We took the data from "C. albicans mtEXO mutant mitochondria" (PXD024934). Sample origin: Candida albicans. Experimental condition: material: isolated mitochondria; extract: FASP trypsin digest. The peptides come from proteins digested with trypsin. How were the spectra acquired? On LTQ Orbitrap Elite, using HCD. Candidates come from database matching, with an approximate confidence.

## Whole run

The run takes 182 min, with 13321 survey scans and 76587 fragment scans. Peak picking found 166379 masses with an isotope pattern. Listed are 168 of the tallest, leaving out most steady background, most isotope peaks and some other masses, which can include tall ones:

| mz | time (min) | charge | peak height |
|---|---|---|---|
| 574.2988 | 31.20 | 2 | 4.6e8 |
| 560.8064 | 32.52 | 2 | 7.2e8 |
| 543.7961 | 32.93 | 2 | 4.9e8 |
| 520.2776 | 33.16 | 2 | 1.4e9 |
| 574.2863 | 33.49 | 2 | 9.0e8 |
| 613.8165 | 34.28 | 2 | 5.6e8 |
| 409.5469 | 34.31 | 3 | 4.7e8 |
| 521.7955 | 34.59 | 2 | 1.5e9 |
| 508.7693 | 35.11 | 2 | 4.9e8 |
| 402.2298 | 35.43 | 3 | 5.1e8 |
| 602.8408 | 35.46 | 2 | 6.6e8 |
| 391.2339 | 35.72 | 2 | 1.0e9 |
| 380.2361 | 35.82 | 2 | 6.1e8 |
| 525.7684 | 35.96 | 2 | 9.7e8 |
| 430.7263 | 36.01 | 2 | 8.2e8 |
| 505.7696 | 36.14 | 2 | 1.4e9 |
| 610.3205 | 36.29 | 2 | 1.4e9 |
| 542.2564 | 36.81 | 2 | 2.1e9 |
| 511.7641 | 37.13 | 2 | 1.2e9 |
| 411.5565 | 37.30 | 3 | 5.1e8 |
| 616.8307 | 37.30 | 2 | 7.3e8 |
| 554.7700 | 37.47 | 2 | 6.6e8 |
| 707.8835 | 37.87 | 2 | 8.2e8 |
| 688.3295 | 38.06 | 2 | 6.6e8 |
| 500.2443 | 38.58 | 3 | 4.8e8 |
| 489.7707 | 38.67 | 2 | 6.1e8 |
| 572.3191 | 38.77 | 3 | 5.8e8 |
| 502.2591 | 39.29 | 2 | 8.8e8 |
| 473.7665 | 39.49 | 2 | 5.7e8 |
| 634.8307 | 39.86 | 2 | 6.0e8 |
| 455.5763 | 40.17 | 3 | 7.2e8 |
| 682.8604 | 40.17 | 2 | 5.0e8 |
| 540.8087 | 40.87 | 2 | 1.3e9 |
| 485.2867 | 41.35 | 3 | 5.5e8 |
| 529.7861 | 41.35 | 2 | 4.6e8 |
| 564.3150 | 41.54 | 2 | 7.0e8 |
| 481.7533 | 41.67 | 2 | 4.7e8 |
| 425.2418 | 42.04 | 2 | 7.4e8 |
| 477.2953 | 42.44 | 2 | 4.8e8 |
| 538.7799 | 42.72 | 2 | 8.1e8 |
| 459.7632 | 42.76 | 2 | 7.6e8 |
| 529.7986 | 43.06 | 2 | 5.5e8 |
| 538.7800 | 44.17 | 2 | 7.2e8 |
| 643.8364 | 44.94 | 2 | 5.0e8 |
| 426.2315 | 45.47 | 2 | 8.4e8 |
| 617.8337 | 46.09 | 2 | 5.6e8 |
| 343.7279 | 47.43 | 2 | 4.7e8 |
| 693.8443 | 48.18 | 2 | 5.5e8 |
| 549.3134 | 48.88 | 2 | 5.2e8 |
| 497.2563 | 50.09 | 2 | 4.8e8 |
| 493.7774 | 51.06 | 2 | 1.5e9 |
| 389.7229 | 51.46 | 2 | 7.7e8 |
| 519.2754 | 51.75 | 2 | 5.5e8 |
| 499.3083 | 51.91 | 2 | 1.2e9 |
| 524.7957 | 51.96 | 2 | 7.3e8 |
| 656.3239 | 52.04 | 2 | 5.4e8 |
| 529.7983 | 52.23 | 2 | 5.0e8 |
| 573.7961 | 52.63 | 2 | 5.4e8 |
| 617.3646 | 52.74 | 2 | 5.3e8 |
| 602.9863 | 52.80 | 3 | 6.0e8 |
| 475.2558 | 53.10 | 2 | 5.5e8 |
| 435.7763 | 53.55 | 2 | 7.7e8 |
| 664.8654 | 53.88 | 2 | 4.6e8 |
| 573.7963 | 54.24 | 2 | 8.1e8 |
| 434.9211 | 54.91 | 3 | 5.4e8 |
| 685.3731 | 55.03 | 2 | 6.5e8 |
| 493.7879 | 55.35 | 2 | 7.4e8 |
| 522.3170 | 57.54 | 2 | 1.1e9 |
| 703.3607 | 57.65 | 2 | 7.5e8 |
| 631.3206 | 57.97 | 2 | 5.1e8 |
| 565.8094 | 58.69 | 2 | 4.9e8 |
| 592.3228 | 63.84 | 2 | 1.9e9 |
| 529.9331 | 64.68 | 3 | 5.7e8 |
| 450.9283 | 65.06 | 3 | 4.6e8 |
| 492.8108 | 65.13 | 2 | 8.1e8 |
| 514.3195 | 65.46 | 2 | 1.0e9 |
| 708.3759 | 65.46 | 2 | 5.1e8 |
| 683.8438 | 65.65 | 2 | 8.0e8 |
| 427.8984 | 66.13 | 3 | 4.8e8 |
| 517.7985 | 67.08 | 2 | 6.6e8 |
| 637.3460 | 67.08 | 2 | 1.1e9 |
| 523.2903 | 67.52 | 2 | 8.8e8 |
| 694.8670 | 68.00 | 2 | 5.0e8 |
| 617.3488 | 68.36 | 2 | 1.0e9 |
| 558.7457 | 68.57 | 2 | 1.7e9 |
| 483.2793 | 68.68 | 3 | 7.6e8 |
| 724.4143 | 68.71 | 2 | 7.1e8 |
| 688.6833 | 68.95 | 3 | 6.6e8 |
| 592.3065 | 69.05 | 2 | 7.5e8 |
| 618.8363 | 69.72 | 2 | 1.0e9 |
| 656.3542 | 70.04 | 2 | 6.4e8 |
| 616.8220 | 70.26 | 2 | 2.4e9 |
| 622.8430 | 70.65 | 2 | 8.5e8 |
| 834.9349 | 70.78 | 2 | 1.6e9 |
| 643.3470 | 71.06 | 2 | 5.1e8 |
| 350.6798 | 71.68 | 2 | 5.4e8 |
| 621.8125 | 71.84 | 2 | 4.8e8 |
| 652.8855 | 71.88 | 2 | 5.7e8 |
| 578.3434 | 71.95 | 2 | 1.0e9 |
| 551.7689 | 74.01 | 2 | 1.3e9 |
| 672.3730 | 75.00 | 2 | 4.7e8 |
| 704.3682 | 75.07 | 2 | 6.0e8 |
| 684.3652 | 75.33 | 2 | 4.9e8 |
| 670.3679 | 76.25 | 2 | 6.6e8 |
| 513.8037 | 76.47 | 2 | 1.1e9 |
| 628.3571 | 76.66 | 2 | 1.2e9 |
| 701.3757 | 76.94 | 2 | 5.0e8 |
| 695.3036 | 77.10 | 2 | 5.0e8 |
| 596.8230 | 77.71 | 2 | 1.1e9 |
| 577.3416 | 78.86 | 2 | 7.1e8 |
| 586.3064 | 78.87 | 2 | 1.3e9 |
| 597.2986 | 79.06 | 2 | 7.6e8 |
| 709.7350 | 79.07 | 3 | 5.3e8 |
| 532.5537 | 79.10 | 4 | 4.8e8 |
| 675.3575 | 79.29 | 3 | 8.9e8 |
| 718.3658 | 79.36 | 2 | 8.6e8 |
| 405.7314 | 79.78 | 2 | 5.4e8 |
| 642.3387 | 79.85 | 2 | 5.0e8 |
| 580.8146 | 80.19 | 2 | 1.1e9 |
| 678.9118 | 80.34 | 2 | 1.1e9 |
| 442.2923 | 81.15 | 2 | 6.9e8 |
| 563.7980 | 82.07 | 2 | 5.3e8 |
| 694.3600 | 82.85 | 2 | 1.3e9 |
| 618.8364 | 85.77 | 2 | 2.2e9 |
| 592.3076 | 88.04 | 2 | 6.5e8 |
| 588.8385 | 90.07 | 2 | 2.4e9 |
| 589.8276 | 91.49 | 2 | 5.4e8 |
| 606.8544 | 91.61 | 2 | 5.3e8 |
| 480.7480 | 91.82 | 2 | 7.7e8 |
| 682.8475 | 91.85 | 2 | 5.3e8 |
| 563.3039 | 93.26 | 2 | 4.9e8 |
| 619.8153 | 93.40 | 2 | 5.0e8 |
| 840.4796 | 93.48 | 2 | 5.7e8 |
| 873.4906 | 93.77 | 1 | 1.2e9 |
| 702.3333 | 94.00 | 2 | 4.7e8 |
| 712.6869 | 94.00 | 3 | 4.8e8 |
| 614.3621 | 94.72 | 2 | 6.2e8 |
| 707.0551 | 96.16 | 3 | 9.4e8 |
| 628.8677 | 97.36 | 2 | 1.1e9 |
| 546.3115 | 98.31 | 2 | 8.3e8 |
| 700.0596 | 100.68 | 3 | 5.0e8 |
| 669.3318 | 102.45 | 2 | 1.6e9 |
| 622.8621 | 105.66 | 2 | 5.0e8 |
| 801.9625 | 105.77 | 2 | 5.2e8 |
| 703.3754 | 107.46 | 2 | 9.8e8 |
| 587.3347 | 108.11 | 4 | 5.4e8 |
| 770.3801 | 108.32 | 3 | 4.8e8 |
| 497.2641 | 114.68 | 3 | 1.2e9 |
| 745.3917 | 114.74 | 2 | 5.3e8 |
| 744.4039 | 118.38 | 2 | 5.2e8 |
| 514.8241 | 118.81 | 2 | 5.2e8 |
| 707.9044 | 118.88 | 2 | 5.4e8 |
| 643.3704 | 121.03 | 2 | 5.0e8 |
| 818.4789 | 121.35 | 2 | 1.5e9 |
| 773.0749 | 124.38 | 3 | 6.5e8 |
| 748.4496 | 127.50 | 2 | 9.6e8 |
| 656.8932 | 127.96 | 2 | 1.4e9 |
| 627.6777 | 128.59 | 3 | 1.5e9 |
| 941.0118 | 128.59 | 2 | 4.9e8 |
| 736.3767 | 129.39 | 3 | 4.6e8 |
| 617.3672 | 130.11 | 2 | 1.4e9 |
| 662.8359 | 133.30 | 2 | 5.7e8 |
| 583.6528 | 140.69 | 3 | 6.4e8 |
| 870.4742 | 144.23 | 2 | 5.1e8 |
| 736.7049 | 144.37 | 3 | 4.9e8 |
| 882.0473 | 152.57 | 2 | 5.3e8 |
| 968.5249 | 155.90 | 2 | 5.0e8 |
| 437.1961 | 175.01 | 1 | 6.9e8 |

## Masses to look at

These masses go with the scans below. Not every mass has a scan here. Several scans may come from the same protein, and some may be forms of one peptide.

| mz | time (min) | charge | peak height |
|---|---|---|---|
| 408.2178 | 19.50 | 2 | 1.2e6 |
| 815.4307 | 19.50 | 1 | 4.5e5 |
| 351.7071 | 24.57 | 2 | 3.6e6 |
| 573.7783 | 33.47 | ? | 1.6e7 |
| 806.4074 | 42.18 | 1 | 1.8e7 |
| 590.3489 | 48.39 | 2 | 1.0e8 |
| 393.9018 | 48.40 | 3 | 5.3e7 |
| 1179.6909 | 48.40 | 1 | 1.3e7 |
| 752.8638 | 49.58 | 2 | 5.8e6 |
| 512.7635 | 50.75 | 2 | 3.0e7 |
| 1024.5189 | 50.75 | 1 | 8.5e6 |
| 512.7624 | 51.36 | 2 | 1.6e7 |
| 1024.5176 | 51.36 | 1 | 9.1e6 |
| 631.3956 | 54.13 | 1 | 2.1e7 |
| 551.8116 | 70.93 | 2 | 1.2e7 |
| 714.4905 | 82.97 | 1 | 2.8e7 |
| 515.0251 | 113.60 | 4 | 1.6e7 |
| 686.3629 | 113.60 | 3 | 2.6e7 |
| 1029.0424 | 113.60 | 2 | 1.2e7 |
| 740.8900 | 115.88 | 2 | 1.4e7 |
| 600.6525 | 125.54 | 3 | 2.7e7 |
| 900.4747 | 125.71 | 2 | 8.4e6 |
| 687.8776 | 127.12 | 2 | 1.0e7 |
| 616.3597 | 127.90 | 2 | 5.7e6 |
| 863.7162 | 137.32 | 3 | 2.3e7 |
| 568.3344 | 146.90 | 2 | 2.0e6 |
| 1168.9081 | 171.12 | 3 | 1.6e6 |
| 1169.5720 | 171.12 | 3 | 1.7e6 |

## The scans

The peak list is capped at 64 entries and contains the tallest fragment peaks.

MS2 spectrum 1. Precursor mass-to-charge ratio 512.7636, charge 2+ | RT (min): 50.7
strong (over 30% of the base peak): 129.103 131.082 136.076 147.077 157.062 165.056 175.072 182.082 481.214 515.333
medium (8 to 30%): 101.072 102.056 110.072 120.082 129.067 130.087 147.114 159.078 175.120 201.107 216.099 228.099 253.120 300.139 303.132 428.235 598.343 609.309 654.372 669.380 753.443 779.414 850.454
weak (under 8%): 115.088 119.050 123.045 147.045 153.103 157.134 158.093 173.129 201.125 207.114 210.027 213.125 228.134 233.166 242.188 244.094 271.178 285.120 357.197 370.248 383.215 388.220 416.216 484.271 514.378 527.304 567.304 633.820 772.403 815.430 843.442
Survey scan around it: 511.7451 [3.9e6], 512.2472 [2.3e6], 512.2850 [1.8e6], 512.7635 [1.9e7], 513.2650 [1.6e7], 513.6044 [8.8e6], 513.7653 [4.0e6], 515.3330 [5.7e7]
Likeliest peptide: SSAGLKPMAY, 99%
Source protein: Mitochondrial import inner membrane translocase subunit TIM23 (TIM23, Q59YG5)
Fragment assignments: 136.08 is imm Y, 147.08 is a_2+, 157.06 is b_2-H2O+, 175.07 is b_2+, 182.08 is y_1+, 216.10 is internal SAG, 228.10 is b_3-H2O+, 253.12 is y_2+, 285.12 is b_4-H2O+, 300.14 is internal PMA, 303.13 is b_4+, 357.20 is internal KPM, 370.25 is internal AGLK, 388.22 is a_5+, 416.22 is b_5+, 428.24 is internal KPMA, 481.21 is y_4+, 609.31 is y_5+, 772.40 is b_8+, 779.41 is y_7+, 843.44 is b_9+, 850.45 is y_8+

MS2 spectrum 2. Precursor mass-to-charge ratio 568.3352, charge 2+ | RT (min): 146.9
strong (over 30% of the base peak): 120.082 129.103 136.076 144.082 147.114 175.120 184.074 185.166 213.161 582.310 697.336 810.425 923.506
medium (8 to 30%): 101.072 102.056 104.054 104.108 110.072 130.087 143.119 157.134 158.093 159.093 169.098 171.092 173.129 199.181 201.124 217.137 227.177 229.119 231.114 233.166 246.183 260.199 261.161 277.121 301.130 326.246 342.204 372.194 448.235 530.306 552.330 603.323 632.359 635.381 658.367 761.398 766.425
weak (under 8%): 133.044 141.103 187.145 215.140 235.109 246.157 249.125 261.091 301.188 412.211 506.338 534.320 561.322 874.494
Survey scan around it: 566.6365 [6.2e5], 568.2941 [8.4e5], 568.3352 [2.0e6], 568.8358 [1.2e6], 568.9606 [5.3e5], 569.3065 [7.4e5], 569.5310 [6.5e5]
Likeliest peptide: LVILDYLMR, 99%
Source protein: Phosphatidylinositol 4-kinase (CAALFM_C105980WA, Q5AA37)
Fragment assignments: 104.05 is imm M, 136.08 is imm Y, 158.09 is y_1-NH3+, 175.12 is y_1+, 185.17 is a_2+, 213.16 is b_2+, 326.25 is b_3+, 342.20 is internal ILD, 582.31 is y_4+, 697.34 is y_5+, 810.43 is y_6+, 923.51 is y_7+

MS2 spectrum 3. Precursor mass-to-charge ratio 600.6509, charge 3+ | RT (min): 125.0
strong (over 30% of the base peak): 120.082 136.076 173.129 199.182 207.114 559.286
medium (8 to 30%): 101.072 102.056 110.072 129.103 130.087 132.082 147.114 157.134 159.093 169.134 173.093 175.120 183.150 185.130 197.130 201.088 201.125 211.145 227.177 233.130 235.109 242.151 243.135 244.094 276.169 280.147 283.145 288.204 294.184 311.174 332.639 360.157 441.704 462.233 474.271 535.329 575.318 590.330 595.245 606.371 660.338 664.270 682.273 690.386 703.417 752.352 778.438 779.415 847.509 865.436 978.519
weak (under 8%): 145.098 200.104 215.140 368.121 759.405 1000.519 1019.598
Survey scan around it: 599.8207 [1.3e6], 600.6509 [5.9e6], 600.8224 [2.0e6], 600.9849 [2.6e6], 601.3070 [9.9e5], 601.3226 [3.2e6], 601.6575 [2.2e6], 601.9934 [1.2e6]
Likeliest peptide: HDDLNSVTAGALAGALFK, 99%
Source protein: Mitochondrial import inner membrane translocase subunit TIM23 (TIM23, Q59YG5)
Fragment assignments: 110.07 is imm H, 120.08 is imm F, 129.10 is y_1-H2O+, 130.09 is y_1-NH3+, 147.11 is y_1+, 200.10 is internal AGA, 242.15 is internal GAL, 294.18 is y_2+, 332.64 is b_6-H2O++, 368.12 is b_3+, 441.70 is b_8++, 535.33 is y_5+, 595.25 is b_5+, 606.37 is y_6+, 664.27 is b_6-H2O+, 682.27 is b_6+, 847.51 is y_9+, 1019.60 is y_11+

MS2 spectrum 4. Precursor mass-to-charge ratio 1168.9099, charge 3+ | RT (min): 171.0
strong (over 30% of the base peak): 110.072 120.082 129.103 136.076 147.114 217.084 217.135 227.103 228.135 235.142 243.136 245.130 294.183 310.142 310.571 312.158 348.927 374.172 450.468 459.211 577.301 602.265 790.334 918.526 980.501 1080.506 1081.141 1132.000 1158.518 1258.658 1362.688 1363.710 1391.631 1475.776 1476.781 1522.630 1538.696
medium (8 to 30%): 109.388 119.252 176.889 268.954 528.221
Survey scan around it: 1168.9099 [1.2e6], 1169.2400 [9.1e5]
Likeliest peptide: DTIESETNKPFEFPETYISEIDFHNLLFK as its M+1 isotope, 80% or DTIESETNKPFEFPETYISEIDFHN(deam)LLFK, 5%
Source protein: Phosphatidylinositol 4-kinase (CAALFM_C105980WA, Q5AA37)
Fragment assignments for the leading candidate: 110.07 is imm H, 120.08 is imm F, 129.10 is y_1-H2O+, 136.08 is imm Y, 147.11 is y_1+, 217.08 is b_2+, 217.14 is internal PF-CO, 227.10 is internal PE, 228.14 is internal NL, 243.14 is internal IE, 245.13 is internal PF, 294.18 is y_2+, 312.16 is b_3-H2O+, 374.17 is internal PFE, 459.21 is b_4+, 528.22 is b_5-H2O+, 918.53 is y_7+, 1258.66 is y_10-NH3+, 1362.69 is y_11+, 1391.63 is b_12+, 1475.78 is y_12+, 1476.78 is y_12+ iso1, 1538.70 is b_13+

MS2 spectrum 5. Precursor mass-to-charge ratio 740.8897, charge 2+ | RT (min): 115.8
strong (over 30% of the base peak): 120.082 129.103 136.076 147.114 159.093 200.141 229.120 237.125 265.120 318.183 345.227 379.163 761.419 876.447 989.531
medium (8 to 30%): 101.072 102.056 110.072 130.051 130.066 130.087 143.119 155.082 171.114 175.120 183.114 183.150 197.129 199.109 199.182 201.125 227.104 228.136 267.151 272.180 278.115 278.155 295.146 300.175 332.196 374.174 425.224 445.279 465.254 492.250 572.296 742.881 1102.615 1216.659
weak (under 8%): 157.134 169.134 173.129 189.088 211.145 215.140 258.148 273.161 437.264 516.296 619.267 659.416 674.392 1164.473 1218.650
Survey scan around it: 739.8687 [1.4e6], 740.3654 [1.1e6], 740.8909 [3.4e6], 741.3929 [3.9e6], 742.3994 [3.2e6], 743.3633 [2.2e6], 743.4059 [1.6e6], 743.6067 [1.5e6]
Likeliest peptide: TYNLIDSTIDGIR, 99%
Source protein: Mitochondrial import inner membrane translocase subunit TIM23 (TIM23, Q59YG5)
Fragment assignments: 136.08 is imm Y, 143.12 is internal GI-CO, 171.11 is internal GI, 175.12 is y_1+, 189.09 is internal ST, 197.13 is internal TI-H2O, 200.14 is internal NL-CO, 201.13 is internal ID-CO, 215.14 is internal TI, 228.14 is internal NL, 229.12 is internal ID, 237.13 is a_2+, 265.12 is b_2+, 278.12 is internal YN, 345.23 is y_3+, 379.16 is b_3+, 492.25 is b_4+, 674.39 is y_6+, 761.42 is y_7+, 876.45 is y_8+, 989.53 is y_9+, 1102.62 is y_10+, 1216.66 is y_11+

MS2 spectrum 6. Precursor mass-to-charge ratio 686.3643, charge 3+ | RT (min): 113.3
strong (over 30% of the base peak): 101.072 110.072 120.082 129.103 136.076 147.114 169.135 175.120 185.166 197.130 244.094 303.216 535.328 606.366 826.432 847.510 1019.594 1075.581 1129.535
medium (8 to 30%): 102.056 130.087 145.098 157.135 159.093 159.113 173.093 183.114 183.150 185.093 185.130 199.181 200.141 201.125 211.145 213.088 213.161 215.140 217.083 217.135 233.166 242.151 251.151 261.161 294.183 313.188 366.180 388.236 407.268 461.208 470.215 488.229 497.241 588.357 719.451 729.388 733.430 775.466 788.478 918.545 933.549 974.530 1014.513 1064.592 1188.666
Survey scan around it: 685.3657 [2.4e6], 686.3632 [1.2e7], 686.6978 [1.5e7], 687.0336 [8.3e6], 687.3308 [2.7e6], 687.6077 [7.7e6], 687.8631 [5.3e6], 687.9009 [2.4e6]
Relative to scan 3, this peptide measures about 257.14 Da heavier. The peaks in common include scan 3's y_1+, y_2+, y_5+, y_6+, y_9+ and y_11+.
Likeliest peptide: EKHDDLNSVTAGALAGALFK, 99%
Source protein: Mitochondrial import inner membrane translocase subunit TIM23 (TIM23, Q59YG5)
Fragment assignments: 102.06 is a_1+, 110.07 is imm H, 120.08 is imm F, 129.10 is y_1-H2O+, 130.09 is y_1-NH3+, 147.11 is y_1+, 242.15 is internal GAL, 294.18 is y_2+, 313.19 is internal AGAL, 407.27 is y_3+, 461.21 is b_8-H2O++, 470.22 is b_8++, 535.33 is y_5+, 606.37 is y_6+, 719.45 is y_7+, 847.51 is y_9+, 918.55 is y_10+, 1019.59 is y_11+, 1188.67 is y_13-NH3+

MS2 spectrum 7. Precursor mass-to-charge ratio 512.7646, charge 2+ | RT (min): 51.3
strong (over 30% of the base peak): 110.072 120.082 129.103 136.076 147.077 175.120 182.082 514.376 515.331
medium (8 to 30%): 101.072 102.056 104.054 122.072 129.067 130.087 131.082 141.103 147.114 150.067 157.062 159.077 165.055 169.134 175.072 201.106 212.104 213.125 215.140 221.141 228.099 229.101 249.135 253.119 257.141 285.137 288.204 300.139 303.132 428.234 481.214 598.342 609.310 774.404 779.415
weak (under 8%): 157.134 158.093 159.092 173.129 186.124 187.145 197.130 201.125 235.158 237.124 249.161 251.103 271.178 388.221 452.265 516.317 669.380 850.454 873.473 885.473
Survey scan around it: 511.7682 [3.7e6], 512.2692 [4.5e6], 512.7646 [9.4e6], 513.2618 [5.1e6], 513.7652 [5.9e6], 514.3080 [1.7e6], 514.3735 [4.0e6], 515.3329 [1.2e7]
Same precursor as scan 1. Shared peaks include scan 1's b_2+, b_4+, y_1+, y_2+, y_4+, y_5+, y_7+ and y_8+.
Likeliest peptide: SSAGLKPMAY, 99%
Source protein: Mitochondrial import inner membrane translocase subunit TIM23 (TIM23, Q59YG5)
Fragment assignments: 104.05 is imm M, 136.08 is imm Y, 147.08 is a_2+, 157.06 is b_2-H2O+, 175.07 is b_2+, 182.08 is y_1+, 228.10 is b_3-H2O+, 253.12 is y_2+, 300.14 is internal PMA, 303.13 is b_4+, 428.23 is internal KPMA, 481.21 is y_4+, 609.31 is y_5+, 779.42 is y_7+, 850.45 is y_8+

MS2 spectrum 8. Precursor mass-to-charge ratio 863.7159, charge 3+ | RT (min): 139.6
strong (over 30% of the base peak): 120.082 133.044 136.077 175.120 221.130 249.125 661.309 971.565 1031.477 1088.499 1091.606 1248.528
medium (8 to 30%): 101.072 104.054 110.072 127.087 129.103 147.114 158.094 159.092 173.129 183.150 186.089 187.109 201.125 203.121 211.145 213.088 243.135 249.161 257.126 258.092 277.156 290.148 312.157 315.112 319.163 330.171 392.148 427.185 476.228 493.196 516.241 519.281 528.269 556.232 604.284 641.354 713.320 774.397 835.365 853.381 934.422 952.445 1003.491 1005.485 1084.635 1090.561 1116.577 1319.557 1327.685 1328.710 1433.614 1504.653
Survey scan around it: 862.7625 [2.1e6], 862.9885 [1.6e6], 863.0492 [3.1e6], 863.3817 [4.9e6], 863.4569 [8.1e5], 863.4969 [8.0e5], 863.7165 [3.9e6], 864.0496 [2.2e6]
Likeliest peptide: no reliable match
A peptide near this m/z would explain some peaks: TFEDFGGVVMANAC(cam)GPC(cam)IGQWDR, charge 3, m/z 863.05; its peaks: 175.12 is y_1+, 249.13 is b_2+, 290.15 is y_2+, 476.23 is y_3+, 493.20 is b_4+, 604.28 is y_4+, 661.31 is y_5+, 934.42 is y_7+, 952.45 is b_9+, 1031.48 is y_8+, 1088.50 is y_9+, 1248.53 is y_10+, 1319.56 is y_11+, 1433.61 is y_12+

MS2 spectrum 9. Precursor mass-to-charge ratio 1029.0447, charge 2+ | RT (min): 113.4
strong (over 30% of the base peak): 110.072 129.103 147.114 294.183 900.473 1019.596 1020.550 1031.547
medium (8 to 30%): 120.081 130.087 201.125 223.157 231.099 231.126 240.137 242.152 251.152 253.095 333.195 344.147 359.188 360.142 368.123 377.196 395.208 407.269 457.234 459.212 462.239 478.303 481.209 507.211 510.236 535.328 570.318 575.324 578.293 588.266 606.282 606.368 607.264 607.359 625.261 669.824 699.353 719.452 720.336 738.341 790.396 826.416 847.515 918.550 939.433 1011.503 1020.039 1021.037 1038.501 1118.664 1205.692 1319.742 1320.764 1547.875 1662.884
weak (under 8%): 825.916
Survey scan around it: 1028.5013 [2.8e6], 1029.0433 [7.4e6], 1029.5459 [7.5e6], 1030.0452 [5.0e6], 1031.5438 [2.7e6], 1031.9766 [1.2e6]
The same neutral mass as scan 6, in a different charge state and at about the same time. Recurring here: that scan's y_2+, y_3+, y_5+, y_6+, y_7+, y_9+, y_10+ and y_11+.
Likeliest peptide: EKHDDLNSVTAGALAGALFK, 99%
Source protein: Mitochondrial import inner membrane translocase subunit TIM23 (TIM23, Q59YG5)
Fragment assignments: 110.07 is imm H, 120.08 is imm F, 129.10 is y_1-H2O+, 130.09 is y_1-NH3+, 147.11 is y_1+, 201.13 is internal VT, 240.14 is b_2-H2O+, 242.15 is internal GAL, 253.10 is internal HD, 294.18 is y_2+, 344.15 is internal DDL, 368.12 is internal HDD, 377.20 is b_3-H2O+, 395.21 is b_3+, 407.27 is y_3+, 478.30 is y_4+, 481.21 is internal HDDL, 510.24 is b_4+, 535.33 is y_5+, 606.37 is y_6+, 625.26 is b_5+, 669.82 is b_13++, 719.45 is y_7+, 720.34 is b_6-H2O+, 738.34 is b_6+, 790.40 is b_16++, 825.92 is b_17++, 826.42 is b_17++ iso1, 847.52 is y_9+, 900.47 is y_18++, 918.55 is y_10+, 939.43 is b_8+, 1019.60 is y_11+, 1020.04 is precursor-H2O++, 1038.50 is b_9+, 1118.66 is y_12+, 1205.69 is y_13+, 1319.74 is y_14+, 1547.88 is y_16+, 1662.88 is y_17+

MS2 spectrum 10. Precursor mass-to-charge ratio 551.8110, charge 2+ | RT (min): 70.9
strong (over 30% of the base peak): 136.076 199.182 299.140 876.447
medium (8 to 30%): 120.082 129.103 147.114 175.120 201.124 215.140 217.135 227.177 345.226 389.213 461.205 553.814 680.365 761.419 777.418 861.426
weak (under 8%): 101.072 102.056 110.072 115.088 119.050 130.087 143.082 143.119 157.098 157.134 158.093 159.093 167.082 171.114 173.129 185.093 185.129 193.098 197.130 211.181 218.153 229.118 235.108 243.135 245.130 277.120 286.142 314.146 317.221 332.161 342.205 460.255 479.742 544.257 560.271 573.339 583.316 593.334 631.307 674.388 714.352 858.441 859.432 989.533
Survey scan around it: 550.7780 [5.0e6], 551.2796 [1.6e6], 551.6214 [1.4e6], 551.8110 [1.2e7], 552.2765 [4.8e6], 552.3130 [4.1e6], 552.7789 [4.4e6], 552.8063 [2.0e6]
Compared with scan 5, this peptide measures about 378.16 Da lighter. The peaks in common include scan 5's y_1+, y_3+, y_6+, y_7+, y_8+ and y_9+.
Likeliest peptide: LIDSTIDGIR, 99%
Source protein: Mitochondrial import inner membrane translocase subunit TIM23 (TIM23, Q59YG5)
Fragment assignments: 158.09 is y_1-NH3+, 175.12 is y_1+, 199.18 is a_2+, 227.18 is b_2+, 286.14 is internal IDG, 342.21 is b_3+, 345.23 is y_3+, 460.26 is y_4+, 573.34 is y_5+, 674.39 is y_6+, 761.42 is y_7+, 858.44 is y_8-H2O+, 876.45 is y_8+, 989.53 is y_9+

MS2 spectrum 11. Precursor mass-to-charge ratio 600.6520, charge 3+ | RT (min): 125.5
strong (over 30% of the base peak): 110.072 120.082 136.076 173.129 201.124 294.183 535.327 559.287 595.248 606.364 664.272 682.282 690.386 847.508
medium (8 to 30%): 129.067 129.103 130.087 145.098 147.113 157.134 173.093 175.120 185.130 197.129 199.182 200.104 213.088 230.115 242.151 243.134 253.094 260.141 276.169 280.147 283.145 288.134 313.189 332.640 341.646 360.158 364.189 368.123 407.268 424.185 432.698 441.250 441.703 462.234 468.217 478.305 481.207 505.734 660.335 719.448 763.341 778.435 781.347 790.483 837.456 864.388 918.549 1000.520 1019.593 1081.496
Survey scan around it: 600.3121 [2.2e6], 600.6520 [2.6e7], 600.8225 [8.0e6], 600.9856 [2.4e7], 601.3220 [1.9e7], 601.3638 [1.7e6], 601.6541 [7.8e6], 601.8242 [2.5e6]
The same precursor as scan 3. The peaks in common include that scan's b_6+, b_8++, y_1+, y_2+, y_5+, y_6+, y_9+ and y_11+.
Likeliest peptide: HDDLNSVTAGALAGALFK, 99%
Source protein: Mitochondrial import inner membrane translocase subunit TIM23 (TIM23, Q59YG5)
Fragment assignments: 110.07 is imm H, 120.08 is imm F, 129.07 is internal AG, 129.10 is y_1-H2O+, 130.09 is y_1-NH3+, 145.10 is internal TA-CO, 147.11 is y_1+, 157.13 is internal AL-CO, 173.09 is internal TA, 185.13 is internal AL, 200.10 is internal AGA, 230.12 is internal TAG, 242.15 is internal GAL, 253.09 is b_2+, 294.18 is y_2+, 313.19 is internal AGAL, 332.64 is b_6-H2O++, 341.65 is b_6++, 368.12 is b_3+, 407.27 is y_3+, 432.70 is b_8-H2O++, 441.70 is b_8++, 468.22 is b_9-H2O++, 478.31 is y_4+, 481.21 is b_4+, 505.73 is b_10++, 535.33 is y_5+, 595.25 is b_5+, 606.36 is y_6+, 664.27 is b_6-H2O+, 682.28 is b_6+, 719.45 is y_7+, 763.34 is b_7-H2O+, 781.35 is b_7+, 790.48 is y_8+, 847.51 is y_9+, 864.39 is b_8-H2O+, 918.55 is y_10+, 1019.59 is y_11+, 1081.50 is b_11+
Probably co-isolated: SLYFPDFIAK, charge 2, m/z 600.82; its peaks: 201.12 is b_2+, 364.19 is b_3+, 690.39 is y_6+, 837.46 is y_7+, 1000.52 is y_8+

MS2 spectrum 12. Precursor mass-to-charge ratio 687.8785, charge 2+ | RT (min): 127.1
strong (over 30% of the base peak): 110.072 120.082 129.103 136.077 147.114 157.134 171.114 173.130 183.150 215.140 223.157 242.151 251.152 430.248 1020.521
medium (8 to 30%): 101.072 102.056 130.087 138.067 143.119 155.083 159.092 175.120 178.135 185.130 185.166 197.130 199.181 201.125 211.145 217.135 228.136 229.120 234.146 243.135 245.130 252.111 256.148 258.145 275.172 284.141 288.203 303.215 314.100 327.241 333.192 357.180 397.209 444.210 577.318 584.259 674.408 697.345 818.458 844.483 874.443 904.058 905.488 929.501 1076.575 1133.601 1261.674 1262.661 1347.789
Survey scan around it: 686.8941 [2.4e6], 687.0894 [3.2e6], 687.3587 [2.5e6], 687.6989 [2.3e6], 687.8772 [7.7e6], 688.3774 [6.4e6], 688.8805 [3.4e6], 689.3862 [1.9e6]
Likeliest peptide: IGAIDSGLAFPWK, 99%
Source protein: Phosphatidylinositol 4-kinase (CAALFM_C105980WA, Q5AA37)
Fragment assignments: 120.08 is imm F, 129.10 is y_1-H2O+, 130.09 is y_1-NH3+, 143.12 is a_2+, 147.11 is y_1+, 159.09 is imm W, 171.11 is b_2+, 242.15 is b_3+, 258.15 is internal SGL, 333.19 is y_2+, 357.18 is internal GAID, 430.25 is y_3+, 577.32 is y_4+, 818.46 is y_7+, 905.49 is y_8+, 1020.52 is y_9+, 1133.60 is y_10+, 1261.67 is y_12+

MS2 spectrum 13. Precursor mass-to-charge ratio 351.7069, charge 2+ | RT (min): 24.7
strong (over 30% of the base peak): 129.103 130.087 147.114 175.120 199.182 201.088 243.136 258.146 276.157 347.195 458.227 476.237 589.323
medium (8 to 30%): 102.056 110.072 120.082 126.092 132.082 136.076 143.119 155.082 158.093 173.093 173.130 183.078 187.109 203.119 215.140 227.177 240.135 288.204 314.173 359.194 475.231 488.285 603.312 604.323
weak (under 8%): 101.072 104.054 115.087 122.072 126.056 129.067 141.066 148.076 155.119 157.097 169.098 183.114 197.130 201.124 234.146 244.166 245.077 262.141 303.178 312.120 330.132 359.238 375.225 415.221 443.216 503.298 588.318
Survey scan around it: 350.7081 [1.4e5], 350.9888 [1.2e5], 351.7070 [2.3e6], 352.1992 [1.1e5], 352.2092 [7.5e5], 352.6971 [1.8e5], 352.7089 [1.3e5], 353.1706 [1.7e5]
Likeliest peptide: no confident match

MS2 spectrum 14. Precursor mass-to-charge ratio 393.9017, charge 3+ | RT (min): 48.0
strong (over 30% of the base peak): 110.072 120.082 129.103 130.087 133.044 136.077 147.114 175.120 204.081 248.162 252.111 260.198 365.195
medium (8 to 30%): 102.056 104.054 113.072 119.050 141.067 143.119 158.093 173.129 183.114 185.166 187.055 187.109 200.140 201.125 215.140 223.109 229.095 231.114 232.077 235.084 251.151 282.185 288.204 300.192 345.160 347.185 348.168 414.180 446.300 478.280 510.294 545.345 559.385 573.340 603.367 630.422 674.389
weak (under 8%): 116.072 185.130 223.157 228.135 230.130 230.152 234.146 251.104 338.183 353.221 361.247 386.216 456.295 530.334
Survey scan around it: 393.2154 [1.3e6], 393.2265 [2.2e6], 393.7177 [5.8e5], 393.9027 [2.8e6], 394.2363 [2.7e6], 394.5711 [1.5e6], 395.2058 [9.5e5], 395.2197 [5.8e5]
Likeliest peptide: LNHILNNITK, 99%
Source protein: Mitochondrial import inner membrane translocase subunit TIM23 (TIM23, Q59YG5)
Fragment assignments: 110.07 is imm H, 116.07 is y_2-NH3++, 129.10 is y_1-H2O+, 130.09 is y_1-NH3+, 147.11 is y_1+, 200.14 is a_2+, 228.14 is b_2+, 230.15 is y_2-H2O+, 248.16 is y_2+, 347.19 is b_3-H2O+, 348.17 is b_3-NH3+, 361.25 is y_3+, 365.20 is b_3+, 478.28 is b_4+

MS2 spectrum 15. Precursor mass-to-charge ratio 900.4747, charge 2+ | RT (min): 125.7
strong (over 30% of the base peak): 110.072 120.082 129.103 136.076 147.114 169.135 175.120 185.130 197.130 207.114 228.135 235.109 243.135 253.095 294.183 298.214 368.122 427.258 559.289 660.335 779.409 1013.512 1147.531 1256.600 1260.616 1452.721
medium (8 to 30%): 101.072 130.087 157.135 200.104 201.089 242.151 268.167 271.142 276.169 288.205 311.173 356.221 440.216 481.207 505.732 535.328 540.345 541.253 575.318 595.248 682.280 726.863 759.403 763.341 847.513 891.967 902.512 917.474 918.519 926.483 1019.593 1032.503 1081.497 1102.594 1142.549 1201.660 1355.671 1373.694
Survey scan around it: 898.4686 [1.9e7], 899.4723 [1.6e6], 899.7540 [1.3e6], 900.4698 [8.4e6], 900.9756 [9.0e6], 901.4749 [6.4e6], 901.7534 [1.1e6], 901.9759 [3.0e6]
The same neutral mass as scan 11, in a different charge state and at about the same time. Shared peaks include that scan's b_6+, b_10++, b_11+, y_1+, y_2+, y_5+, y_9+ and y_11+.
Likeliest peptide: HDDLNSVTAGALAGALFK, 99%
Source protein: Mitochondrial import inner membrane translocase subunit TIM23 (TIM23, Q59YG5)
Fragment assignments: 110.07 is imm H, 120.08 is imm F, 129.10 is y_1-H2O+, 130.09 is y_1-NH3+, 147.11 is y_1+, 200.10 is internal AGA, 242.15 is internal GAL, 253.10 is b_2+, 294.18 is y_2+, 368.12 is b_3+, 481.21 is b_4+, 505.73 is b_10++, 535.33 is y_5+, 541.25 is b_11++, 595.25 is b_5+, 682.28 is b_6+, 763.34 is b_7-H2O+, 847.51 is y_9+, 891.97 is precursor-NH3++, 1019.59 is y_11+, 1081.50 is b_11+
Probably co-isolated: ALLELLDDSAVTPGETR, charge 2, m/z 900.47; its peaks: 175.12 is y_1+, 185.13 is b_2+, 276.17 is y_2+, 298.21 is b_3+, 427.26 is b_4+, 540.35 is b_5+, 559.29 is y_5+, 660.34 is y_6+, 759.40 is y_7+, 917.47 is y_9+, 1032.50 is y_10+, 1147.53 is y_11+, 1260.62 is y_12+, 1373.69 is y_13+

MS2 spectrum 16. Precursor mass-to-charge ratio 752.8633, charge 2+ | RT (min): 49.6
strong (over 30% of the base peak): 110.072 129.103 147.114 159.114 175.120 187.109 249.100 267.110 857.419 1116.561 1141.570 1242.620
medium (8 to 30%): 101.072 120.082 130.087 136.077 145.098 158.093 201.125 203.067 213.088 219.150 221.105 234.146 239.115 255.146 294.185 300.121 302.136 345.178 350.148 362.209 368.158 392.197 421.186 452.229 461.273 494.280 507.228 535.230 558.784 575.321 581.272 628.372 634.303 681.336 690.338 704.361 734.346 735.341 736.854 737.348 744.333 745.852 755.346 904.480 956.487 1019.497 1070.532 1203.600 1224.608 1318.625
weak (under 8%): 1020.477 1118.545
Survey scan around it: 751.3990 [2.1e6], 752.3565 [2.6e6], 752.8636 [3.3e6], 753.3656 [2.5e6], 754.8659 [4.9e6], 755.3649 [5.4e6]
Likeliest peptide: no peptide assigned

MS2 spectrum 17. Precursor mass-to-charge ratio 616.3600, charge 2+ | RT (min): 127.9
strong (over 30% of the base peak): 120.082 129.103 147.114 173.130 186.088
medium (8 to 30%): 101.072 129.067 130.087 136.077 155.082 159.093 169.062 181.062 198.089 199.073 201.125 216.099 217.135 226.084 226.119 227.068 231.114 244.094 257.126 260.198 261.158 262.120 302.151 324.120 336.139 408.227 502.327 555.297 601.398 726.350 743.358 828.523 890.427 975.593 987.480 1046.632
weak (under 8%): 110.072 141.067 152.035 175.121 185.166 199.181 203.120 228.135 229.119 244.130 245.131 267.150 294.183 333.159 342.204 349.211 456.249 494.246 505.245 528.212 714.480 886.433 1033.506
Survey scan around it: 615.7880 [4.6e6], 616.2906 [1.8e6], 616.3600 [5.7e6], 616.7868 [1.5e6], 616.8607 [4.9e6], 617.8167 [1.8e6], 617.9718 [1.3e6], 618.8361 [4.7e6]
Likeliest peptide: GQAFNIVEILK, 99%
Source protein: Phosphatidylinositol 4-kinase (CAALFM_C105980WA, Q5AA37)
Fragment assignments: 101.07 is imm Q, 120.08 is imm F, 129.10 is y_1-H2O+, 130.09 is y_1-NH3+, 147.11 is y_1+, 169.06 is b_2-NH3+, 186.09 is b_2+, 257.13 is b_3+, 260.20 is y_2+, 333.16 is internal AFN, 342.20 is internal IVE, 456.25 is internal NIVE, 502.33 is y_4+, 601.40 is y_5+, 714.48 is y_6+, 828.52 is y_7+, 975.59 is y_8+, 1046.63 is y_9+
Probably co-isolated: QDPFGMFFNK, charge 2, m/z 615.79; its peaks: 244.09 is b_2+, 261.16 is y_2+, 408.23 is y_3+, 555.30 is y_4+, 743.36 is y_6+, 890.43 is y_7+, 987.48 is y_8+

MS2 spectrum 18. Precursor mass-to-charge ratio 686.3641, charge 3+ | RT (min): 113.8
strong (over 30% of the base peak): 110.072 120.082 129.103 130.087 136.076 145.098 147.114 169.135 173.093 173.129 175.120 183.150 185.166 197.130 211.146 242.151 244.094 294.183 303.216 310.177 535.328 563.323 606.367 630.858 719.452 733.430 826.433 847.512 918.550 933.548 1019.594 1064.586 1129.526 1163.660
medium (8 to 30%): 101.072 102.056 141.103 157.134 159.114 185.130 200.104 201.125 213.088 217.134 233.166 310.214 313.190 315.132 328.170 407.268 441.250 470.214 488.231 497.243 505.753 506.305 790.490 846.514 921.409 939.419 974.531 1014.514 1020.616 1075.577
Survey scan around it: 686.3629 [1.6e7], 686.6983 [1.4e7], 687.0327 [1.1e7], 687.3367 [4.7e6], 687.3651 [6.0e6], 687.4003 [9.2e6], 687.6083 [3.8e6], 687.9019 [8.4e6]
The same precursor as scan 6. Recurring here: scan 6's y_2+, y_3+, y_5+, y_6+, y_7+, y_9+, y_10+ and y_11+.
Likeliest peptide: EKHDDLNSVTAGALAGALFK, 99%
Source protein: Mitochondrial import inner membrane translocase subunit TIM23 (TIM23, Q59YG5)
Fragment assignments: 102.06 is a_1+, 110.07 is imm H, 120.08 is imm F, 129.10 is y_1-H2O+, 130.09 is y_1-NH3+, 147.11 is y_1+, 200.10 is internal AGA, 242.15 is internal GAL, 294.18 is y_2+, 313.19 is internal AGAL, 407.27 is y_3+, 470.21 is b_8++, 535.33 is y_5+, 606.37 is y_6+, 719.45 is y_7+, 790.49 is y_8+, 847.51 is y_9+, 918.55 is y_10+, 921.41 is b_8-H2O+, 939.42 is b_8+, 1019.59 is y_11+

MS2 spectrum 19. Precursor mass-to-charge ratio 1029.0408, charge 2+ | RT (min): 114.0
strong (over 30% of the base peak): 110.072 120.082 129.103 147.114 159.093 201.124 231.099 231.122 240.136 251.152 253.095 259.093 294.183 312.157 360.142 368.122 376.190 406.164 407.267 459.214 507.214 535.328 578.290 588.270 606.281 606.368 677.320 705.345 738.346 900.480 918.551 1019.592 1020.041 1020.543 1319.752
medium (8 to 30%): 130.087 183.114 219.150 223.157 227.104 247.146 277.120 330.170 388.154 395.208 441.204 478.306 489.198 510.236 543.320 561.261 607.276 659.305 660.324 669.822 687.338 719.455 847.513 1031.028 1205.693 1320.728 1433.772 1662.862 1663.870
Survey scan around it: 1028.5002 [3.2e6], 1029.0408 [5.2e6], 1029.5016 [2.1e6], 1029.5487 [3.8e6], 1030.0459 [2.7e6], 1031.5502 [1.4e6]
Same neutral mass as scan 18, in a different charge state and at about the same time. Shared peaks include that scan's y_2+, y_3+, y_5+, y_6+, y_7+, y_9+, y_10+ and y_11+.
Likeliest peptide: EKHDDLNSVTAGALAGALFK, 99%
Source protein: Mitochondrial import inner membrane translocase subunit TIM23 (TIM23, Q59YG5)
Fragment assignments: 110.07 is imm H, 120.08 is imm F, 129.10 is y_1-H2O+, 130.09 is y_1-NH3+, 147.11 is y_1+, 183.11 is internal VT-H2O, 201.12 is internal VT, 240.14 is b_2-H2O+, 253.10 is internal HD, 294.18 is y_2+, 368.12 is internal HDD, 395.21 is b_3+, 407.27 is y_3+, 478.31 is y_4+, 510.24 is b_4+, 535.33 is y_5+, 561.26 is b_10-H2O++, 606.37 is y_6+, 669.82 is b_13++, 719.46 is y_7+, 738.35 is b_6+, 847.51 is y_9+, 900.48 is y_18++, 918.55 is y_10+, 1019.59 is y_11+, 1020.04 is precursor-H2O++, 1020.54 is precursor-NH3++, 1205.69 is y_13+, 1319.75 is y_14+, 1662.86 is y_17+, 1663.87 is y_17+ iso1

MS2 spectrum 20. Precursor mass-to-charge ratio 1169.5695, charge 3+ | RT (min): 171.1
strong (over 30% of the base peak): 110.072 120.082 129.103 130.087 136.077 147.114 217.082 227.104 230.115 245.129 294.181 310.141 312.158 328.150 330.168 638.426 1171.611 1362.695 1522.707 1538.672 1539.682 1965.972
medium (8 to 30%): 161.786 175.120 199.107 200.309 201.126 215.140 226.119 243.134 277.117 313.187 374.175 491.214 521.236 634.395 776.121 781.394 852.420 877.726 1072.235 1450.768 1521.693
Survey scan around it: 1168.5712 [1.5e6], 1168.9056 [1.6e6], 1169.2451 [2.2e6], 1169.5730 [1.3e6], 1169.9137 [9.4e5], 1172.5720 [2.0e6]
Likeliest peptide: DTIESETN(deam)KPFEFPETYISEIDFHNLLFK as its M+2 isotope, 90%
Source protein: Phosphatidylinositol 4-kinase (CAALFM_C105980WA, Q5AA37)
Fragment assignments: 110.07 is imm H, 120.08 is imm F, 129.10 is y_1-H2O+, 130.09 is y_1-NH3+, 136.08 is imm Y, 147.11 is y_1+, 199.11 is internal PE-CO, 215.14 is internal TI, 217.08 is b_2+, 227.10 is internal PE, 243.13 is internal IE, 245.13 is internal PF, 277.12 is internal FE, 294.18 is y_2+, 310.14 is internal PET-H2O, 312.16 is b_3-H2O+, 328.15 is internal PET, 330.17 is b_3+, 491.21 is internal PETY, 521.24 is internal PFEF, 634.40 is y_5+, 1362.70 is y_11+, 1521.69 is b_13-H2O+, 1522.71 is b_13-H2O+ iso1, 1539.68 is b_13+, 1965.97 is y_16+

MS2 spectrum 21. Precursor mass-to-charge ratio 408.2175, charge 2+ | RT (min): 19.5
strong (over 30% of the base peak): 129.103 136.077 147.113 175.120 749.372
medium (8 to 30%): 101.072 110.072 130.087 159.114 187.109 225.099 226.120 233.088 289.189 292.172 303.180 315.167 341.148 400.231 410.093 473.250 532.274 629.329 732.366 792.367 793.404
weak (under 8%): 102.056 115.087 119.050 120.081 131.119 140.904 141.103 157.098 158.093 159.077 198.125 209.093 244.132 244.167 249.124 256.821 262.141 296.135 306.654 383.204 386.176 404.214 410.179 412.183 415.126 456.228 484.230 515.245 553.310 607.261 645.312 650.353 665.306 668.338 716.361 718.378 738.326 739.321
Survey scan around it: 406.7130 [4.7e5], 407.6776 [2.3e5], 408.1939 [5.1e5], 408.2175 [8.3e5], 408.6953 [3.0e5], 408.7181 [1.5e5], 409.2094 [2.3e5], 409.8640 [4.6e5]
Likeliest peptide: VSPQDAAK, 99%
Source protein: Small ribosomal subunit protein eS26 (RPS26A, Q5ALV6)
Fragment assignments: 101.07 is imm Q, 129.10 is y_1-H2O+, 130.09 is y_1-NH3+, 147.11 is y_1+, 159.11 is a_2+, 187.11 is b_2+, 289.19 is y_3+, 306.65 is y_6-NH3++, 315.17 is y_6++, 341.15 is internal PQD, 404.21 is y_4+, 412.18 is internal PQDA, 515.25 is y_5-NH3+, 532.27 is y_5+, 629.33 is y_6+, 716.36 is y_7+

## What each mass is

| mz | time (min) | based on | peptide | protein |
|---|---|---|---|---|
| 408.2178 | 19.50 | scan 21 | VSPQDAAK | RPS26A |
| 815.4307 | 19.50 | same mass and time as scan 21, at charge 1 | VSPQDAAK | RPS26A |
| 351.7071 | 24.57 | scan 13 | no label | - |
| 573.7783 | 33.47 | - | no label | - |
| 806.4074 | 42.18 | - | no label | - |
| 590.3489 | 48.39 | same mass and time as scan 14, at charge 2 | LNHILNNITK | TIM23 |
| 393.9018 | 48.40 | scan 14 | LNHILNNITK | TIM23 |
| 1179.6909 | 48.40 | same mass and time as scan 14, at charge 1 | LNHILNNITK | TIM23 |
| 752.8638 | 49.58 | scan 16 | no label | - |
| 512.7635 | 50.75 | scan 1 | SSAGLKPMAY | TIM23 |
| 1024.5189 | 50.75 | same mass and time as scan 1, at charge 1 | SSAGLKPMAY | TIM23 |
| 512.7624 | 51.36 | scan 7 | SSAGLKPMAY | TIM23 |
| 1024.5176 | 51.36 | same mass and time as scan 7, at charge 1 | SSAGLKPMAY | TIM23 |
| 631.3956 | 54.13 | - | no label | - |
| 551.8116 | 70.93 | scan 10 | LIDSTIDGIR | TIM23 |
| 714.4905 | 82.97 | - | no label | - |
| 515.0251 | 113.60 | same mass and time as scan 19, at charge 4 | EKHDDLNSVTAGALAGALFK | TIM23 |
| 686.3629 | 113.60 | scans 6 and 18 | EKHDDLNSVTAGALAGALFK | TIM23 |
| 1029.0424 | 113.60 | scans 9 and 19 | EKHDDLNSVTAGALAGALFK | TIM23 |
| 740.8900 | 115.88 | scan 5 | TYNLIDSTIDGIR | TIM23 |
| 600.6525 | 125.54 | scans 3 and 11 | HDDLNSVTAGALAGALFK | TIM23 |
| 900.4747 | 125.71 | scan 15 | HDDLNSVTAGALAGALFK | TIM23 |
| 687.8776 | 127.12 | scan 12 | IGAIDSGLAFPWK | Phosphatidylinositol 4-kinase (Q5AA37) |
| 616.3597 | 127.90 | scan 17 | GQAFNIVEILK | Phosphatidylinositol 4-kinase (Q5AA37) |
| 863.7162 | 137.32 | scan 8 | no label | - |
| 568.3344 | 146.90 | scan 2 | LVILDYLMR | Phosphatidylinositol 4-kinase (Q5AA37) |
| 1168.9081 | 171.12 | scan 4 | DTIESETNKPFEFPETYISEIDFHNLLFK as its M+1 isotope (uncertain) | Phosphatidylinositol 4-kinase (Q5AA37) |
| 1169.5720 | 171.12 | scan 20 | DTIESETN(deam)KPFEFPETYISEIDFHNLLFK as its M+2 isotope | Phosphatidylinositol 4-kinase (Q5AA37) |

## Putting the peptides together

- Scans 1, 3, 5, 6, 7, 9, 10, 11, 14, 15, 18 and 19: 6 peptides of Mitochondrial import inner membrane translocase subunit TIM23 (TIM23, Q59YG5). These scans cover residues 131-140 and 155-197 of its 218 residues.
- Scans 2, 4, 12, 17 and 20: 4 peptides of Phosphatidylinositol 4-kinase (CAALFM_C105980WA, Q5AA37). These scans cover residues 203-231, 421-429, 462-474 and 547-557 of its 696 residues.